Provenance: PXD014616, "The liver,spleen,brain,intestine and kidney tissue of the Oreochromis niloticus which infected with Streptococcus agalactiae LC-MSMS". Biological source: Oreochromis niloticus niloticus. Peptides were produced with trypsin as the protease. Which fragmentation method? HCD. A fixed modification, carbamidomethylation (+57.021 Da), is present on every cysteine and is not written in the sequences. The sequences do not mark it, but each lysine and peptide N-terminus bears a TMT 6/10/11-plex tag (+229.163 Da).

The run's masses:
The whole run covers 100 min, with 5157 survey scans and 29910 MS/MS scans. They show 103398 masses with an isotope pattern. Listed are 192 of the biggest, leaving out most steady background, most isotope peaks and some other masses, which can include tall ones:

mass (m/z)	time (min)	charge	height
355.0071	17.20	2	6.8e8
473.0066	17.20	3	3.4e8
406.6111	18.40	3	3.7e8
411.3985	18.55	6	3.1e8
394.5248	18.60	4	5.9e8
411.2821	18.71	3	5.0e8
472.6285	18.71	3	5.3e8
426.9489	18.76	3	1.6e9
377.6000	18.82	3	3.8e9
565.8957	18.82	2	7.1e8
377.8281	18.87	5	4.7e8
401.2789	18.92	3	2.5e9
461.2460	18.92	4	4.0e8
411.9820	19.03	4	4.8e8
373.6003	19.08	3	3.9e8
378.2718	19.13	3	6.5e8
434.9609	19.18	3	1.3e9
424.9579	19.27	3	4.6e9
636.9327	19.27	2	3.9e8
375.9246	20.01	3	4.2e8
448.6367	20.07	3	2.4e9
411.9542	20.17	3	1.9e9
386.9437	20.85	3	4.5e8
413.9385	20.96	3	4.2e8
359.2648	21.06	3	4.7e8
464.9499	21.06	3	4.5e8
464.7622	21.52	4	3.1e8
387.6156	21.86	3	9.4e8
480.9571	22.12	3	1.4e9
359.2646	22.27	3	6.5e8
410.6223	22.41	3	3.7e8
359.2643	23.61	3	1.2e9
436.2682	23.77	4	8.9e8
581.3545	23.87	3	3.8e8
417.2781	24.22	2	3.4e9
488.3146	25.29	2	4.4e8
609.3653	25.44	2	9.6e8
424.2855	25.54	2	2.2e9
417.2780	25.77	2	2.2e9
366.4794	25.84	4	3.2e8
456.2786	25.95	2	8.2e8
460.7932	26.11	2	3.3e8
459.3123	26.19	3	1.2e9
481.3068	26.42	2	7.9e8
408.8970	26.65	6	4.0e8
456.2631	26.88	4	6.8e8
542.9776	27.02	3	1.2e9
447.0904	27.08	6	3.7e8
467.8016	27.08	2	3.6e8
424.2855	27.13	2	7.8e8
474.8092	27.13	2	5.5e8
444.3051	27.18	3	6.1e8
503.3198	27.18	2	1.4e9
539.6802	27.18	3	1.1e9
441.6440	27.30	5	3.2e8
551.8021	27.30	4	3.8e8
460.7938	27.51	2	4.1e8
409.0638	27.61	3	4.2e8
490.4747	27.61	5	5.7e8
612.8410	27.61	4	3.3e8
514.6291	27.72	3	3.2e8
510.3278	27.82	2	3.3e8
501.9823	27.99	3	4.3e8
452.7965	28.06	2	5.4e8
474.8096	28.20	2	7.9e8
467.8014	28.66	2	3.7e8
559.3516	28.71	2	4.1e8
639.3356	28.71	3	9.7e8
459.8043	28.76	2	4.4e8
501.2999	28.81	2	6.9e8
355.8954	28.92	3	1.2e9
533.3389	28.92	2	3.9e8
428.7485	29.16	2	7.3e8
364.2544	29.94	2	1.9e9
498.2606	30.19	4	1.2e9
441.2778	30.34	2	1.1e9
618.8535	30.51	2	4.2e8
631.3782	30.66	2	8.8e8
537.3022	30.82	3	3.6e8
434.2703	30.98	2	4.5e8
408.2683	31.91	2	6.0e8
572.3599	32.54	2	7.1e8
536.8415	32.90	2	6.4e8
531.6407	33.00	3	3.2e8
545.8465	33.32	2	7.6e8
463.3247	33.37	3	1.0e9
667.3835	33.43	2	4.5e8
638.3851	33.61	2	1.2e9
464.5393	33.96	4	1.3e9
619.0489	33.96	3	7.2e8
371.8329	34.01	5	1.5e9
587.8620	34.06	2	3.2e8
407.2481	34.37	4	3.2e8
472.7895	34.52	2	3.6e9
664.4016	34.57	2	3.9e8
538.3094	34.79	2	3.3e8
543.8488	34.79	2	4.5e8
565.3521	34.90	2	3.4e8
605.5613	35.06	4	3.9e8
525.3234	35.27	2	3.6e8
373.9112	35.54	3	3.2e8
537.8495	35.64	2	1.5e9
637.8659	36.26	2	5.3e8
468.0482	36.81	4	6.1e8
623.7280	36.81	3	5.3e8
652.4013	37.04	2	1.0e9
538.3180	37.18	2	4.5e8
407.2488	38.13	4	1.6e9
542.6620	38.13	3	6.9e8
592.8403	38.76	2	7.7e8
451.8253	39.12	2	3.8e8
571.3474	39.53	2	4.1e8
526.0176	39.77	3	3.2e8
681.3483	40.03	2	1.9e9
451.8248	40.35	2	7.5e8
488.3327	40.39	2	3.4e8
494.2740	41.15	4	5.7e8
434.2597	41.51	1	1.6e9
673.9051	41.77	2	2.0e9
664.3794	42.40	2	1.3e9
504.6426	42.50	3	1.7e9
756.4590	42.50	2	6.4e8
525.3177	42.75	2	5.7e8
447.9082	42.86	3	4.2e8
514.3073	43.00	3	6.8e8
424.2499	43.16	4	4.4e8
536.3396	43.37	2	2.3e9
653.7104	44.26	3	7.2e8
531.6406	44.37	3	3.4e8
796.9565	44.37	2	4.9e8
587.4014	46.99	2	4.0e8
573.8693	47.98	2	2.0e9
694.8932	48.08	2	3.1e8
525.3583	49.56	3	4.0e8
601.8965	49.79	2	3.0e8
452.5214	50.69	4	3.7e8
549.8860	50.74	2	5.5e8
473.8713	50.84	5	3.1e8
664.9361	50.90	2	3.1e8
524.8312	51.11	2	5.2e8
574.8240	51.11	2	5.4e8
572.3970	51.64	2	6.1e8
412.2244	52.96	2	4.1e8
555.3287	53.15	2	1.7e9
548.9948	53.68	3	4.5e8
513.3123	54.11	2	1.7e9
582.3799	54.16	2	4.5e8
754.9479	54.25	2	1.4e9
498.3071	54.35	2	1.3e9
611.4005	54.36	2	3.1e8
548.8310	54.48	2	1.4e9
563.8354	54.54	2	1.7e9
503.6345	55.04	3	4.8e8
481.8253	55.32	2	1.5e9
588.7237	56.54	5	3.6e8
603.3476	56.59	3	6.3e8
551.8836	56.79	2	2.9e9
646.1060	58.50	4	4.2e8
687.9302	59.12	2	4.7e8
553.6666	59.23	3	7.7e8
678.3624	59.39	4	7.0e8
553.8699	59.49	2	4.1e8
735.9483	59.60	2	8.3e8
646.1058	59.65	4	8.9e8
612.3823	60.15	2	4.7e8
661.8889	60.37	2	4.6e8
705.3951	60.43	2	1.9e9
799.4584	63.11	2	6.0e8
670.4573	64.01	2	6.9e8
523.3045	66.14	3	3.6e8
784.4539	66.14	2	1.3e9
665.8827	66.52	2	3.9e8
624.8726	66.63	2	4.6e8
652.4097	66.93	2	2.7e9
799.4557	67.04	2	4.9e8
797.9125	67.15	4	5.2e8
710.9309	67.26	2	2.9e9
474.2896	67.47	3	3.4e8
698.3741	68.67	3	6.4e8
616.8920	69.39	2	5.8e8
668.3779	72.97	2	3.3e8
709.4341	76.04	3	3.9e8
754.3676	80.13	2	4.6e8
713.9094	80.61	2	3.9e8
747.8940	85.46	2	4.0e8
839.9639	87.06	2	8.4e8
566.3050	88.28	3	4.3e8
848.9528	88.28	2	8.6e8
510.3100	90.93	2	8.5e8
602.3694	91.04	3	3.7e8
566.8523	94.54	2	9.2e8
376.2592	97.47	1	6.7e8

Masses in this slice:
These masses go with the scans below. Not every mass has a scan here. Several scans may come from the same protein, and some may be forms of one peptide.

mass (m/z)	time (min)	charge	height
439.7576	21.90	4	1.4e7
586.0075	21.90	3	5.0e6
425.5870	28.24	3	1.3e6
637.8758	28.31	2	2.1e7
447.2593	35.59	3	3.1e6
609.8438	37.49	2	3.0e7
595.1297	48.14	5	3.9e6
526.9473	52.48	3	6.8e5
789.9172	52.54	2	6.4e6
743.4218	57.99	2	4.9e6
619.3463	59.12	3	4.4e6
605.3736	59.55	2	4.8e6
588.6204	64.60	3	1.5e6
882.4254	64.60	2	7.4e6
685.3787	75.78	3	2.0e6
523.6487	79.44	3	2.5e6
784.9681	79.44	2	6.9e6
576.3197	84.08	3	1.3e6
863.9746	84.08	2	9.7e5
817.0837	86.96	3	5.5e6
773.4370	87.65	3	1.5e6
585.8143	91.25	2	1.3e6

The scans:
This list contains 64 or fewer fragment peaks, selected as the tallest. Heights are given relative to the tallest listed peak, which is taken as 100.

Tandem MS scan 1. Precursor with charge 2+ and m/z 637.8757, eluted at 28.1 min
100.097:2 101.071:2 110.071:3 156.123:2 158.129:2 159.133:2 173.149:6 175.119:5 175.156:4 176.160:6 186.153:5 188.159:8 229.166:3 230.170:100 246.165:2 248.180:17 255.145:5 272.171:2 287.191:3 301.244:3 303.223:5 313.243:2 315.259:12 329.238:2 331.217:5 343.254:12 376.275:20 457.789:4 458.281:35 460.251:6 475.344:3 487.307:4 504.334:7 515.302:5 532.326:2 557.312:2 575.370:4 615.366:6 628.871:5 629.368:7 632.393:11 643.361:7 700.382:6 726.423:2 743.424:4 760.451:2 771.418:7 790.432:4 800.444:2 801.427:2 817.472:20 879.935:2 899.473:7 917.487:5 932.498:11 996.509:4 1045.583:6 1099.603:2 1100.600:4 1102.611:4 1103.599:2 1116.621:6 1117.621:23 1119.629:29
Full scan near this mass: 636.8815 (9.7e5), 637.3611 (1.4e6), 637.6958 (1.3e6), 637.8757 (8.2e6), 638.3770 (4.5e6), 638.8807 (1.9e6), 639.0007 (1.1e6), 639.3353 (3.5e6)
Best candidate: LDGQGAQK
Posterior probability: 99%
Matched peaks: Q immonium = 101.071; cleaved tag = 230.170; a1+ = 315.259; b1+ = 343.254; y1+ = 376.275; b2+ = 458.281; a3+ = 487.307; y2+ = 504.334; b3+ = 515.302; y3+ = 575.370; y4-NH3+ = 615.366; parent-H2O++ = 628.871; parent-NH3++ = 629.368; y4+ = 632.393; b4+ = 643.361; b5+ = 700.382; y5-NH3+ = 743.424; y5+ = 760.451; b6+ = 771.418; y6-NH3+ = 800.444; y6+ = 817.472; b7+ = 899.473; y7+ = 932.498

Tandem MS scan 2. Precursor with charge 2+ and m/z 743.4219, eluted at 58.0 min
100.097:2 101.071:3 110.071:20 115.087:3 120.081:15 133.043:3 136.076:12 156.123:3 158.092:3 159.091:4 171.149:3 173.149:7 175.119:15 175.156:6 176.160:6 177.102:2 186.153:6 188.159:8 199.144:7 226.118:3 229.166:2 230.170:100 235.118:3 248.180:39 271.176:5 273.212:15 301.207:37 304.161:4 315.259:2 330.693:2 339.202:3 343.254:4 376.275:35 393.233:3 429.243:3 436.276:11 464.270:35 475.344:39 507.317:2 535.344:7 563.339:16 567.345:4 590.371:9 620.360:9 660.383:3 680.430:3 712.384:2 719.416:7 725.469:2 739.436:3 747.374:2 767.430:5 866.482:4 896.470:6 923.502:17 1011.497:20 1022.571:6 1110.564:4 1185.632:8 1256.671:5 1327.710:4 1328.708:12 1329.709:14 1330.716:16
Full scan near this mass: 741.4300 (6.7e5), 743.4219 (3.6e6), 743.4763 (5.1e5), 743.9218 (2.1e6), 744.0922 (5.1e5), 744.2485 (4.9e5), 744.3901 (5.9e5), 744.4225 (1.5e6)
Best candidate: AYVGFEDVK
Posterior probability: 99%
Matched peaks: F immonium = 120.081; Y immonium = 136.076; cleaved tag = 230.170; a1+ = 273.212; b1+ = 301.207; y1+ = 376.275; a2+ = 436.276; b2+ = 464.270; y2+ = 475.344; a3+ = 535.344; b3+ = 563.339; y3+ = 590.371; b4+ = 620.360; y4+ = 719.416; a5+ = 739.436; b5+ = 767.430; y5+ = 866.482; b6+ = 896.470; y6+ = 923.502; b7+ = 1011.497; y7+ = 1022.571; b8+ = 1110.564; y8+ = 1185.632

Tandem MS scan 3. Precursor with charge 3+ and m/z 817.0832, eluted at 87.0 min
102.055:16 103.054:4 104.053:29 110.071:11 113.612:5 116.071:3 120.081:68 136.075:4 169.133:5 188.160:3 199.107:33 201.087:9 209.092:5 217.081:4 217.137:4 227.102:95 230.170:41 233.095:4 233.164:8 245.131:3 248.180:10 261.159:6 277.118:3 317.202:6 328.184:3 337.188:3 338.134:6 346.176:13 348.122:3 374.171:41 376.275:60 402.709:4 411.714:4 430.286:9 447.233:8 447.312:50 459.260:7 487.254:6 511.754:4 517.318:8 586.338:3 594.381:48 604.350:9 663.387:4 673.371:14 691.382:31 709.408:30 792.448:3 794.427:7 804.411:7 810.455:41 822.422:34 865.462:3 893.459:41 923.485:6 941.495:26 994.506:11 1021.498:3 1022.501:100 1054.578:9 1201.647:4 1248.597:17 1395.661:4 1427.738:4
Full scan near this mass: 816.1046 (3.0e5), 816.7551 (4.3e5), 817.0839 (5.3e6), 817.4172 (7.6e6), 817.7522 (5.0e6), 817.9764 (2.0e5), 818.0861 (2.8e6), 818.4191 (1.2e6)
Best candidate: SLSSSMAEPEFLMTDFAK
Posterior probability: 99%
Matched peaks: E immonium = 102.055; M immonium = 104.053; F immonium = 120.081; int EP-CO = 199.107; int AE = 201.087; int EP-H2O = 209.092; int TD = 217.081; int LM-CO = 217.137; int EP = 227.102; cleaved tag = 230.170; int MT = 233.095; int FL-CO = 233.164; int LM = 245.131; int FL = 261.159; int EF = 277.118; b1+ = 317.202; int MTD = 348.122; int PEF = 374.171; y1+ = 376.275; b2+ = 430.286; y2+ = 447.312; int PEFL = 487.254; b3+ = 517.318; b4-H2O+ = 586.338; y3+ = 594.381; b4+ = 604.350; a5+ = 663.387; b5-H2O+ = 673.371; b5+ = 691.382; y4+ = 709.408; y5-H2O+ = 792.448; a6+ = 794.427; b6-H2O+ = 804.411; y5+ = 810.455; b6+ = 822.422; a7+ = 865.462; b7+ = 893.459; y6-H2O+ = 923.485; y6+ = 941.495; a8+ = 994.506; b8+ = 1022.501; y7+ = 1054.578; y8+ = 1201.647; b10+ = 1248.597; b11+ = 1395.661; y10+ = 1427.738

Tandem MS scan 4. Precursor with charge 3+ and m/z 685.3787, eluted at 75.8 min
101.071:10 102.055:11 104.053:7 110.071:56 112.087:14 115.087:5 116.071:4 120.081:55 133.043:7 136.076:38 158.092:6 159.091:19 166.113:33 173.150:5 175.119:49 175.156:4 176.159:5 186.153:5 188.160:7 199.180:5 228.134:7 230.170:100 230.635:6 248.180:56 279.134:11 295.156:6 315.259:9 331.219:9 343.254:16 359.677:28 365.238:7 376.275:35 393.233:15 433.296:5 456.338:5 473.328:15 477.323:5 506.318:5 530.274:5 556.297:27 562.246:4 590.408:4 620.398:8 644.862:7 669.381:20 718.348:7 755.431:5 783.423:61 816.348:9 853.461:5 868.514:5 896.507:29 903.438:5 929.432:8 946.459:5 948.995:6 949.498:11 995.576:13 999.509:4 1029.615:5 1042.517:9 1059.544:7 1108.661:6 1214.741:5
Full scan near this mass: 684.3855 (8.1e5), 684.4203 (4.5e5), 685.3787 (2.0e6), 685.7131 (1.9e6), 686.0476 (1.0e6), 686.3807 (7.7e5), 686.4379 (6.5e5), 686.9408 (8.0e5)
Best candidate: YYLNLVLIDEEERR
Posterior probability: 99%
Matched peaks: E immonium = 102.055; R-NH3 immonium = 112.087; Y immonium = 136.076; y1-NH3+ = 158.092; y2++ = 166.113; y1+ = 175.119; int LN = 228.134; cleaved tag = 230.170; y3++ = 230.635; y4++ = 295.156; y2+ = 331.219; y5++ = 359.677; a1+ = 365.238; b1+ = 393.233; y8++ = 530.274; b2+ = 556.297; b3+ = 669.381; y5+ = 718.348; a4+ = 755.431; b4+ = 783.423; y6-NH3+ = 816.348; a5+ = 868.514; b5+ = 896.507; y7-NH3+ = 929.432; y7+ = 946.459; b6+ = 995.576; y8-NH3+ = 1042.517; y8+ = 1059.544; b7+ = 1108.661

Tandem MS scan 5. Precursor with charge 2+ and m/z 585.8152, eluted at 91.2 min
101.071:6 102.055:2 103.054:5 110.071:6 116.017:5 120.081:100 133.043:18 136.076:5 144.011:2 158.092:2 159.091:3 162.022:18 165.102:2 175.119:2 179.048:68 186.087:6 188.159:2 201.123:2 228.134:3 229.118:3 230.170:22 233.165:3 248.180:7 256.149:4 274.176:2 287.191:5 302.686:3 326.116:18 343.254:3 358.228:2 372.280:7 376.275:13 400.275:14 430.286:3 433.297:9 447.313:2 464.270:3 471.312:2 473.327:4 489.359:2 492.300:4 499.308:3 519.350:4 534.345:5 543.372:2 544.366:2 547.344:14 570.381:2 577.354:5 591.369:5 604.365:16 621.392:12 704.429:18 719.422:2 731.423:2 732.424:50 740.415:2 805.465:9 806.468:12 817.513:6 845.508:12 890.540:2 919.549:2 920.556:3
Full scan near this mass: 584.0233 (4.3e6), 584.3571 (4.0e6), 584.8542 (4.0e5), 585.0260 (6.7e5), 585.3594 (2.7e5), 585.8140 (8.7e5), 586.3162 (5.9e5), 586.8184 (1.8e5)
Best candidate: GLFGQLFC
Posterior probability: 99%
Matched peaks: Q immonium = 101.071; F immonium = 120.081; C(cam) immonium = 133.043; int GQ-CO = 158.092; y1+ = 179.048; int GQ = 186.087; cleaved tag = 230.170; b1+ = 287.191; y2+ = 326.116; a2+ = 372.280; b2+ = 400.275; a3+ = 519.350; b3+ = 547.344; b4+ = 604.365; a5+ = 704.429; b5+ = 732.424; a6+ = 817.513; b6+ = 845.508

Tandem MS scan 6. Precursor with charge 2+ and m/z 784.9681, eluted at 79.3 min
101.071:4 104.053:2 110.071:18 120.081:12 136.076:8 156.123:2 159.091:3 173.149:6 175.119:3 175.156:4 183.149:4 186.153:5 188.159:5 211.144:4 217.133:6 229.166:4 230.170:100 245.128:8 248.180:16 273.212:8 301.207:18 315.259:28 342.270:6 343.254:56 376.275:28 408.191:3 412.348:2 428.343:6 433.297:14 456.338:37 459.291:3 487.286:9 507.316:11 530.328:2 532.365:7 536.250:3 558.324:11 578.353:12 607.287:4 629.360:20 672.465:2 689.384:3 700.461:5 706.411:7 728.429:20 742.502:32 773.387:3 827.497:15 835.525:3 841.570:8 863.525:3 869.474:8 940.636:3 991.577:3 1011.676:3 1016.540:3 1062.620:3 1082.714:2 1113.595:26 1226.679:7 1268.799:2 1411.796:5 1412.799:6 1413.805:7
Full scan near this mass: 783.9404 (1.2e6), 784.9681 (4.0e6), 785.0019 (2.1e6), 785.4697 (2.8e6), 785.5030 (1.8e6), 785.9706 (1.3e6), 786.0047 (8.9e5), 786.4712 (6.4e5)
Best candidate: ILPFYQAMK
Posterior probability: 99%
Matched peaks: Q immonium = 101.071; M immonium = 104.053; F immonium = 120.081; Y immonium = 136.076; cleaved tag = 230.170; a1+ = 315.259; b1+ = 343.254; y1+ = 376.275; int PFY = 408.191; a2+ = 428.343; b2+ = 456.338; y2+ = 507.316; int PFYQ = 536.250; y3+ = 578.353; int PFYQA = 607.287; a4+ = 672.465; y4-NH3+ = 689.384; b4+ = 700.461; y4+ = 706.411; a5+ = 835.525; b5+ = 863.525; y5+ = 869.474; b6+ = 991.577; y6+ = 1016.540; b7+ = 1062.620; y7+ = 1113.595; y8+ = 1226.679
Probably co-isolated: AWAAVVPLVGK/2 at m/z 785.00, with y2+ = 433.297; b2+ = 487.286; y3+ = 532.365; b3+ = 558.324; b4+ = 629.360; b5+ = 728.429; y5+ = 742.502; b6+ = 827.497; y6+ = 841.570; y7+ = 940.636; y8+ = 1011.676; y9+ = 1082.714; y10+ = 1268.799

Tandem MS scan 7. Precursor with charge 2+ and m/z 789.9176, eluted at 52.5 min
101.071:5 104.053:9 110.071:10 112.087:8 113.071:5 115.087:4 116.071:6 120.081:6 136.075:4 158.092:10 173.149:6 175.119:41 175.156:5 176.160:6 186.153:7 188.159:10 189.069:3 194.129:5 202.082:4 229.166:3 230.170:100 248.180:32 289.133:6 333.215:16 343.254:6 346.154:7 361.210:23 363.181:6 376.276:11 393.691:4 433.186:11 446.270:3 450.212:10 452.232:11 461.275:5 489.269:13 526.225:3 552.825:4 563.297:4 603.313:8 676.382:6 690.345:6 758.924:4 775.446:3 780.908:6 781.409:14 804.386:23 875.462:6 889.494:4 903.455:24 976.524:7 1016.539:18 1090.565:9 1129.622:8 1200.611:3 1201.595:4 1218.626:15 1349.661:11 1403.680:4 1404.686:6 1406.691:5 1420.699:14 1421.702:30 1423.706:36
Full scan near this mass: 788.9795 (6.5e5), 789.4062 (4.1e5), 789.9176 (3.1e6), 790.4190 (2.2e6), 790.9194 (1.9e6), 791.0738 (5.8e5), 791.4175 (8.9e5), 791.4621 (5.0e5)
Best candidate: MQNSNVLISGMR
Posterior probability: 99%
Matched peaks: Q immonium = 101.071; M immonium = 104.053; R-NH3 immonium = 112.087; y1-NH3+ = 158.092; y1+ = 175.119; int GM = 189.069; int NS = 202.082; cleaved tag = 230.170; y2-NH3+ = 289.133; a1+ = 333.215; y3-NH3+ = 346.154; b1+ = 361.210; y3+ = 363.181; y4-NH3+ = 433.186; y4+ = 450.212; a2+ = 461.275; b2+ = 489.269; y5+ = 563.297; b3+ = 603.313; y6+ = 676.382; b4+ = 690.345; y7+ = 775.446; parent-H2O++ = 780.908; parent-NH3++ = 781.409; b5+ = 804.386; a6+ = 875.462; y8+ = 889.494; b6+ = 903.455; y9+ = 976.524; b7+ = 1016.539; y10+ = 1090.565; b8+ = 1129.622; y11-H2O+ = 1200.611; y11-NH3+ = 1201.595; y11+ = 1218.626

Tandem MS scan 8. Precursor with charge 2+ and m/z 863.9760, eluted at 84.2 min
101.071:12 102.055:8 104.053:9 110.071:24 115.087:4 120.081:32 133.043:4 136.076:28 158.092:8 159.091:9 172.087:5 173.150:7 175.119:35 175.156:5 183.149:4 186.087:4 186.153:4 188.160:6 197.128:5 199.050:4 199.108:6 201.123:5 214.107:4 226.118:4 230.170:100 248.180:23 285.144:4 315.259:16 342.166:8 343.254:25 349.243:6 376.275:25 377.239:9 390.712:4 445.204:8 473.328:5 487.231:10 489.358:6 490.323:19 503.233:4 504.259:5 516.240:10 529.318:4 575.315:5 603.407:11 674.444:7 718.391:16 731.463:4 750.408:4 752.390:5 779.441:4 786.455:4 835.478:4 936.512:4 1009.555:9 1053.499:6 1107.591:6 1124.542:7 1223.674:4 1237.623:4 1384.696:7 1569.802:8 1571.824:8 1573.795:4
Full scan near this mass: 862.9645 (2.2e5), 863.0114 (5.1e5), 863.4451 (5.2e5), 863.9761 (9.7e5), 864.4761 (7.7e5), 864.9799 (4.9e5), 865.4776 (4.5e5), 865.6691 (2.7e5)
Best candidate: LFLAGYDLTPTMR
Posterior probability: 99%
Matched peaks: M immonium = 104.053; F immonium = 120.081; Y immonium = 136.076; y1-NH3+ = 158.092; y1+ = 175.119; cleaved tag = 230.170; a1+ = 315.259; b1+ = 343.254; y4-NH3+ = 487.231; b2+ = 490.323; y4+ = 504.259; b3+ = 603.407; b4+ = 674.444; y6+ = 718.391; b5+ = 731.463; b7+ = 1009.555; y9+ = 1053.499; y10+ = 1124.542; y11+ = 1237.623; y12+ = 1384.696

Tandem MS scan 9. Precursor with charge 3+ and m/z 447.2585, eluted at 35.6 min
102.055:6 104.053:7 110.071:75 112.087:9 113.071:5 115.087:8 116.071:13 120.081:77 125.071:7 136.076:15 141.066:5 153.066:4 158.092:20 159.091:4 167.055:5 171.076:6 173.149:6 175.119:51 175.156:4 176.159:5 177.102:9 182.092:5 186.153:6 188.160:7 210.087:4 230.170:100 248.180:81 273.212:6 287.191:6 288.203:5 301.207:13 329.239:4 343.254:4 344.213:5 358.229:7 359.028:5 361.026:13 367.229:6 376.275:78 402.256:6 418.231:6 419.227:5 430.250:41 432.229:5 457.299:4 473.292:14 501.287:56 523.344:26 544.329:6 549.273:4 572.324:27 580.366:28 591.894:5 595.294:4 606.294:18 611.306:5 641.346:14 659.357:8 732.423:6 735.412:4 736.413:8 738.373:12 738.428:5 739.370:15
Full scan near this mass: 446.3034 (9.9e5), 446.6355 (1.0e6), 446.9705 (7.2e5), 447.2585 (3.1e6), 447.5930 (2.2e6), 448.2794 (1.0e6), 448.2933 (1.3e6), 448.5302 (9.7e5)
Best candidate: AEAASTGFK
Posterior probability: 99%
Matched peaks: E immonium = 102.055; F immonium = 120.081; cleaved tag = 230.170; a1+ = 273.212; b1+ = 301.207; y1+ = 376.275; a2+ = 402.256; b2+ = 430.250; a3+ = 473.292; b3+ = 501.287; y2+ = 523.344; a4+ = 544.329; b4+ = 572.324; y3+ = 580.366; b5-H2O+ = 641.346; b5+ = 659.357

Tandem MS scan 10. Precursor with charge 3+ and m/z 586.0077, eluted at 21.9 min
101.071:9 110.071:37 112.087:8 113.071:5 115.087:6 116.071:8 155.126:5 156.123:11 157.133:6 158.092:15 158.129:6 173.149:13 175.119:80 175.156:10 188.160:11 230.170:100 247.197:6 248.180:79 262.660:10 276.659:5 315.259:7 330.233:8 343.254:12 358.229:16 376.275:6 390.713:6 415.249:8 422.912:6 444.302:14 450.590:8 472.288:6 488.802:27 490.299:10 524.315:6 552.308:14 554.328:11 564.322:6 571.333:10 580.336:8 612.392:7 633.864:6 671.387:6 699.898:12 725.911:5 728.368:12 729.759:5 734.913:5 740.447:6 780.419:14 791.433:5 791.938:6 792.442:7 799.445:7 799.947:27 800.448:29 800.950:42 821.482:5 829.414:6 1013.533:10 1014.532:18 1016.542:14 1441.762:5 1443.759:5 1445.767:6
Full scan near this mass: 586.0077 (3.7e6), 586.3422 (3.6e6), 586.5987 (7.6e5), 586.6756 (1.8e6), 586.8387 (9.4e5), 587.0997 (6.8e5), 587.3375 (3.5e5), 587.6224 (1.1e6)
Best candidate: QGHIDKETTIR
Posterior probability: 99%
Matched peaks: Q immonium = 101.071; H immonium = 110.071; R-NH3 immonium = 112.087; y1-NH3+ = 158.092; y1+ = 175.119; cleaved tag = 230.170; b3++ = 276.659; a1+ = 330.233; b1+ = 358.229; b5++ = 390.713; b2+ = 415.249; y4-H2O+ = 472.288; y6++ = 488.802; y4+ = 490.299; a3+ = 524.315; b3+ = 552.308; parent-NH3+++ = 580.336; b7++ = 633.864; y9++ = 671.387; y10++ = 699.898; b9-H2O++ = 725.911; b9++ = 734.913; b5+ = 780.419

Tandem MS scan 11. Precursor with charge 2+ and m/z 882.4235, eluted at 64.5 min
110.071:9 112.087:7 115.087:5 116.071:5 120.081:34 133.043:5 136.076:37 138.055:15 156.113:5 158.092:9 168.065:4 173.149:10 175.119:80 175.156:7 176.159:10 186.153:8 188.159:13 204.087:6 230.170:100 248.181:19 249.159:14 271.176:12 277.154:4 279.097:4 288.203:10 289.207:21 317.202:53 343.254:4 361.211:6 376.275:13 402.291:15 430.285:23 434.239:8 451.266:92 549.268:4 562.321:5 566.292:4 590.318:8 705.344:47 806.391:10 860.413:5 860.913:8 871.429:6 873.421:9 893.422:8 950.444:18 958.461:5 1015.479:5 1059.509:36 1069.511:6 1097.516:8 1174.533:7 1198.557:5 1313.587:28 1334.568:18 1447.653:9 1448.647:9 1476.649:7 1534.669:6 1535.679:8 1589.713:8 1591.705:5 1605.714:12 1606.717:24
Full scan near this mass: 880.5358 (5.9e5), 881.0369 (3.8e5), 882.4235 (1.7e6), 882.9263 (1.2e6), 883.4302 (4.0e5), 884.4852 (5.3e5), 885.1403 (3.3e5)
Best candidate: SICDTSGFTDYIR
Posterior probability: 99%
Matched peaks: R-NH3 immonium = 112.087; F immonium = 120.081; C(cam) immonium = 133.043; Y immonium = 136.076; y1-NH3+ = 158.092; y1+ = 175.119; cleaved tag = 230.170; int YI-CO = 249.159; y2-NH3+ = 271.176; int YI = 277.154; int DY = 279.097; y2+ = 288.203; a1+ = 289.207; b1+ = 317.202; a2+ = 402.291; b2+ = 430.285; y3-NH3+ = 434.239; y3+ = 451.266; y4-NH3+ = 549.268; a3+ = 562.321; y4+ = 566.292; b3+ = 590.318; b4+ = 705.344; b5+ = 806.391; y7+ = 871.429; parent-H2O++ = 873.421; b6+ = 893.422; b7+ = 950.444; y8+ = 958.461; y9+ = 1059.509; a8+ = 1069.511; b8+ = 1097.516; y10+ = 1174.533; b9+ = 1198.557; b10+ = 1313.587; y11+ = 1334.568; y12+ = 1447.653; a11+ = 1448.647; b11+ = 1476.649

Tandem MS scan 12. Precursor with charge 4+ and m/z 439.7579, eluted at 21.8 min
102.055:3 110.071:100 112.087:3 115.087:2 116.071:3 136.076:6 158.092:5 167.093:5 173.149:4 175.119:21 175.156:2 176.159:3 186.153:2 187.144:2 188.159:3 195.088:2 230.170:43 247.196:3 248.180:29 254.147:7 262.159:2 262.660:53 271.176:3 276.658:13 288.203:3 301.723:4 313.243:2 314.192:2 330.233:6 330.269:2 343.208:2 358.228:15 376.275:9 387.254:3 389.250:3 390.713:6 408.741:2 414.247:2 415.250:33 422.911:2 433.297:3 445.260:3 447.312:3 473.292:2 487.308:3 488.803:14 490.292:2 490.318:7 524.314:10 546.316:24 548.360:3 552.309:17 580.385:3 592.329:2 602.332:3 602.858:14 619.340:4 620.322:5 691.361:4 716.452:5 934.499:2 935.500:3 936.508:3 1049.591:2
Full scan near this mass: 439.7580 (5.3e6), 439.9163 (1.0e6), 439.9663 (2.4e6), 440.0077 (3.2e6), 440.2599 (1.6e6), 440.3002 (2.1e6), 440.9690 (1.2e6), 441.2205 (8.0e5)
Same neutral mass as scan 10, at another charge and at about the same time. Shared peaks include scan 10's b1+, b2+, b3+, b3++, b5++, y1+ and y6++.
Best candidate: QGHIDKETTIR
Posterior probability: 99%
Matched peaks: E immonium = 102.055; H immonium = 110.071; R-NH3 immonium = 112.087; y1-NH3+ = 158.092; int GH-CO = 167.093; y1+ = 175.119; int GH = 195.088; cleaved tag = 230.170; y2-NH3+ = 271.176; b3++ = 276.658; y2+ = 288.203; a1+ = 330.233; b1+ = 358.228; a2+ = 387.254; y3+ = 389.250; b5++ = 390.713; b2+ = 415.250; b7+++ = 422.911; int DK = 473.292; int KE = 487.308; y6++ = 488.803; a3+ = 524.314; y7++ = 546.316; b3+ = 552.309; int DKE = 602.332; y8++ = 602.858; y5+ = 619.340

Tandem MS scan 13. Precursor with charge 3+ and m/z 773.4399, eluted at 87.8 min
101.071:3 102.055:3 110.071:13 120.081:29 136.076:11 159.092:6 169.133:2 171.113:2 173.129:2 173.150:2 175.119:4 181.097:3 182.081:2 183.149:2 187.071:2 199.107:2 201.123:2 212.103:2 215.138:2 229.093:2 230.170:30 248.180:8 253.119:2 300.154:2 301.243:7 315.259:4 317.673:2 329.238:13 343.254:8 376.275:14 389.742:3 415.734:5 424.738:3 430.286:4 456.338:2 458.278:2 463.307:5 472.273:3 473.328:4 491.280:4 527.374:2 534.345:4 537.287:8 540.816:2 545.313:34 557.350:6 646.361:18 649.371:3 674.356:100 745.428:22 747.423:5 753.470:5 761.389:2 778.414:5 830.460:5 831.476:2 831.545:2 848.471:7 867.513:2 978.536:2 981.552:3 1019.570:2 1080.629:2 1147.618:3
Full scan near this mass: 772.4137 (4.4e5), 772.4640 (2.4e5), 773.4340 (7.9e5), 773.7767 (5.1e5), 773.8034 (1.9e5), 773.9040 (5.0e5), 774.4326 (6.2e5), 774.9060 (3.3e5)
Best candidate: IVDPVNNVFLTVEDASK
Posterior probability: 99%
Matched peaks: E immonium = 102.055; F immonium = 120.081; cleaved tag = 230.170; a1+ = 315.259; b1+ = 343.254; y1+ = 376.275; y2+ = 463.307; y3+ = 534.345; b3+ = 557.350; y4+ = 649.371; b5+ = 753.470; y5-NH3+ = 761.389; y5+ = 778.414; b6+ = 867.513; y7+ = 978.536; b7+ = 981.552; b8+ = 1080.629

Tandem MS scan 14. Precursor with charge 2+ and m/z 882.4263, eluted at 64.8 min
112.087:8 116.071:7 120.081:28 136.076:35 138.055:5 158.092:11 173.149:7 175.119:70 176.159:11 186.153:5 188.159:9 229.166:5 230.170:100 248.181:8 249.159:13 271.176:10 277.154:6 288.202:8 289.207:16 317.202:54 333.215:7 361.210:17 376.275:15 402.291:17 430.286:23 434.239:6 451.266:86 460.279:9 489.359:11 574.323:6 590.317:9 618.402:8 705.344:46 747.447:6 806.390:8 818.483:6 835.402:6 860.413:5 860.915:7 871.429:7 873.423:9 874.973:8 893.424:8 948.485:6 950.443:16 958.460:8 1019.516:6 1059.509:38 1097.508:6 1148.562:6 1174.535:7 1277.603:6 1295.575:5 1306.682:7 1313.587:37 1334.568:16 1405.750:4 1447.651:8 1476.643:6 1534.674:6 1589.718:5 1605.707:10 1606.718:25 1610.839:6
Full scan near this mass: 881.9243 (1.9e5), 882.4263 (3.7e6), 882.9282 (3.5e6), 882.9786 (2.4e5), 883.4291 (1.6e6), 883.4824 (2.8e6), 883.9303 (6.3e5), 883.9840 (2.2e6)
Same precursor as scan 11 and at about the same time. Shared peaks include scan 11's y2+, y3+, y7+, y8+, y9+, y10+, y11+ and y12+.
Best candidate: SICDTSGFTDYIR
Posterior probability: 99%
Matched peaks: R-NH3 immonium = 112.087; F immonium = 120.081; Y immonium = 136.076; y1-NH3+ = 158.092; y1+ = 175.119; cleaved tag = 230.170; int YI-CO = 249.159; y2-NH3+ = 271.176; int YI = 277.154; y2+ = 288.202; a1+ = 289.207; b1+ = 317.202; a2+ = 402.291; b2+ = 430.286; y3-NH3+ = 434.239; y3+ = 451.266; b3+ = 590.317; b4+ = 705.344; b5+ = 806.390; y7+ = 871.429; parent-H2O++ = 873.423; b6+ = 893.424; b7+ = 950.443; y8+ = 958.460; y9+ = 1059.509; b8+ = 1097.508; y10+ = 1174.535; b10-H2O+ = 1295.575; b10+ = 1313.587; y11+ = 1334.568; y12+ = 1447.651; b11+ = 1476.643

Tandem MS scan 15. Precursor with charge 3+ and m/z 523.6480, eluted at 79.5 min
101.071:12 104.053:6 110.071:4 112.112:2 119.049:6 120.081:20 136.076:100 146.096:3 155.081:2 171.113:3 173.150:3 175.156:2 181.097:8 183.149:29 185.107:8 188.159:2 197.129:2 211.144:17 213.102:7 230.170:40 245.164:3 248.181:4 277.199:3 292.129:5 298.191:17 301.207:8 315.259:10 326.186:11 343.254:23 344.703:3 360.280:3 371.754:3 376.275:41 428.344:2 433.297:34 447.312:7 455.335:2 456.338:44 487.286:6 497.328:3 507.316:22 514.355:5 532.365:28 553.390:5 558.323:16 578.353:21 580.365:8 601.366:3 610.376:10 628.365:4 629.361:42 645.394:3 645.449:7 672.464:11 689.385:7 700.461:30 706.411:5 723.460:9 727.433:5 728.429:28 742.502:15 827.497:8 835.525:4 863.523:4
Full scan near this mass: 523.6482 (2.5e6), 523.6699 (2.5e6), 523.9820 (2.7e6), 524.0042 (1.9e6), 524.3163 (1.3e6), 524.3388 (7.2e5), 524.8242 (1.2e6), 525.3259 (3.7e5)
The same neutral mass as scan 6, at another charge and at about the same time. The peaks in common include scan 6's b1+, b2+, b4+, b5+, y1+, y2+, y3+ and y4+.
Best candidate: ILPFYQAMK
Posterior probability: 99%
Matched peaks: Q immonium = 101.071; M immonium = 104.053; F immonium = 120.081; Y immonium = 136.076; int LP-CO = 183.149; int LP = 211.144; cleaved tag = 230.170; int YQ = 292.129; a1+ = 315.259; b1+ = 343.254; y1+ = 376.275; a2+ = 428.344; b2+ = 456.338; y2+ = 507.316; b3+ = 553.390; y3+ = 578.353; a4+ = 672.464; y4-NH3+ = 689.385; b4+ = 700.461; y4+ = 706.411; a5+ = 835.525; b5+ = 863.523
Probably co-isolated: AWAAVVPLVGK/3 at m/z 523.67, with y2+ = 433.297; b2+ = 487.286; y3+ = 532.365; b3+ = 558.323; b4+ = 629.361; y4+ = 645.449; b5+ = 728.429; y5+ = 742.502; b6+ = 827.497

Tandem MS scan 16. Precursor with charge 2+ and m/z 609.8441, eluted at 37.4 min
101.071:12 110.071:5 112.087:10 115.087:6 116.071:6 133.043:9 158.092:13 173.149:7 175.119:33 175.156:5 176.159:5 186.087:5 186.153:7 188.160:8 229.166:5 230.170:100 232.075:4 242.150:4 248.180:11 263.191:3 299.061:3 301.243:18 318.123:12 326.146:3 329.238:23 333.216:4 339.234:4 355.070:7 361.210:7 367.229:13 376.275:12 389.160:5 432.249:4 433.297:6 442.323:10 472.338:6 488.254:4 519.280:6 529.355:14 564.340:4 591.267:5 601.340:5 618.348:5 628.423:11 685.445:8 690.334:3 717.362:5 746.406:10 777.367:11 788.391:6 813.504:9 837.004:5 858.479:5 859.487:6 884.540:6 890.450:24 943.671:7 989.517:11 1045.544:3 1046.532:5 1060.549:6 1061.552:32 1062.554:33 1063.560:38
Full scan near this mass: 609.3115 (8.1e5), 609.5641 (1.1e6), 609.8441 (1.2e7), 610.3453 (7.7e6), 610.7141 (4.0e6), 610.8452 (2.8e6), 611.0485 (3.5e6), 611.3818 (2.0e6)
Best candidate: VLSVGQACR
Posterior probability: 99%
Matched peaks: Q immonium = 101.071; R-NH3 immonium = 112.087; C(cam) immonium = 133.043; y1-NH3+ = 158.092; y1+ = 175.119; cleaved tag = 230.170; a1+ = 301.243; y2-NH3+ = 318.123; b1+ = 329.238; y3-NH3+ = 389.160; b2+ = 442.323; b3+ = 529.355; y5+ = 591.267; b4+ = 628.423; b5+ = 685.445; y6+ = 690.334; y7+ = 777.367; b6+ = 813.504; b7+ = 884.540; y8+ = 890.450

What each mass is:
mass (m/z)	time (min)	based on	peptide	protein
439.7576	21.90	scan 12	QGHIDKETTIR	DSP
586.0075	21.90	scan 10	QGHIDKETTIR	DSP
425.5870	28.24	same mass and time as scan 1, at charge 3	LDGQGAQK	DSP
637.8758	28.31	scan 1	LDGQGAQK	DSP
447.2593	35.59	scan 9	AEAASTGFK	DSP
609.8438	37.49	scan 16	VLSVGQACR	DSP
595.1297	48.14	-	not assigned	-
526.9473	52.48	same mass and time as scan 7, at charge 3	MQNSNVLISGMR	uba1
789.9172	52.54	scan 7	MQNSNVLISGMR	uba1
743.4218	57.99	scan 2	AYVGFEDVK	DSP
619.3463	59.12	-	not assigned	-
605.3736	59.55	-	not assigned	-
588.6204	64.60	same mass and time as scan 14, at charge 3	SICDTSGFTDYIR	uba1
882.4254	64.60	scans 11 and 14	SICDTSGFTDYIR	uba1
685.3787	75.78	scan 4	YYLNLVLIDEEERR	VPS26B
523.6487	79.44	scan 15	ILPFYQAMK	DSP
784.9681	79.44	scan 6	ILPFYQAMK	DSP
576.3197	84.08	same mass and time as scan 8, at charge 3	LFLAGYDLTPTMR	VPS26B
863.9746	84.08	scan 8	LFLAGYDLTPTMR	VPS26B
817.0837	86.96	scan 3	SLSSSMAEPEFLMTDFAK	uba1
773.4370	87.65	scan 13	IVDPVNNVFLTVEDASK	DSP
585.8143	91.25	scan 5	GLFGQLFC	uba1

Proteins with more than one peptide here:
- Scans 1, 2, 6, 9, 10, 12, 13, 15 and 16: 7 peptides of Desmoplakin a (DSP, I3JTG4). These scans cover residues 1937-1945, 1952-1971, 2116-2124, 2146-2162, 2541-2549 and 2603-2610 of its 2714 residues.
- Scans 3, 5, 7, 11 and 14: 4 peptides of E1 ubiquitin-activating enzyme (uba1, A0A669DHN8). These scans cover residues 98-109, 221-228, 304-316 and 333-350 of its 1085 residues.
- Scans 4 and 8: 2 peptides of VPS26, retromer complex component B (VPS26B, I3JYR5). These scans cover residues 248-260 and 270-283 of its 338 residues.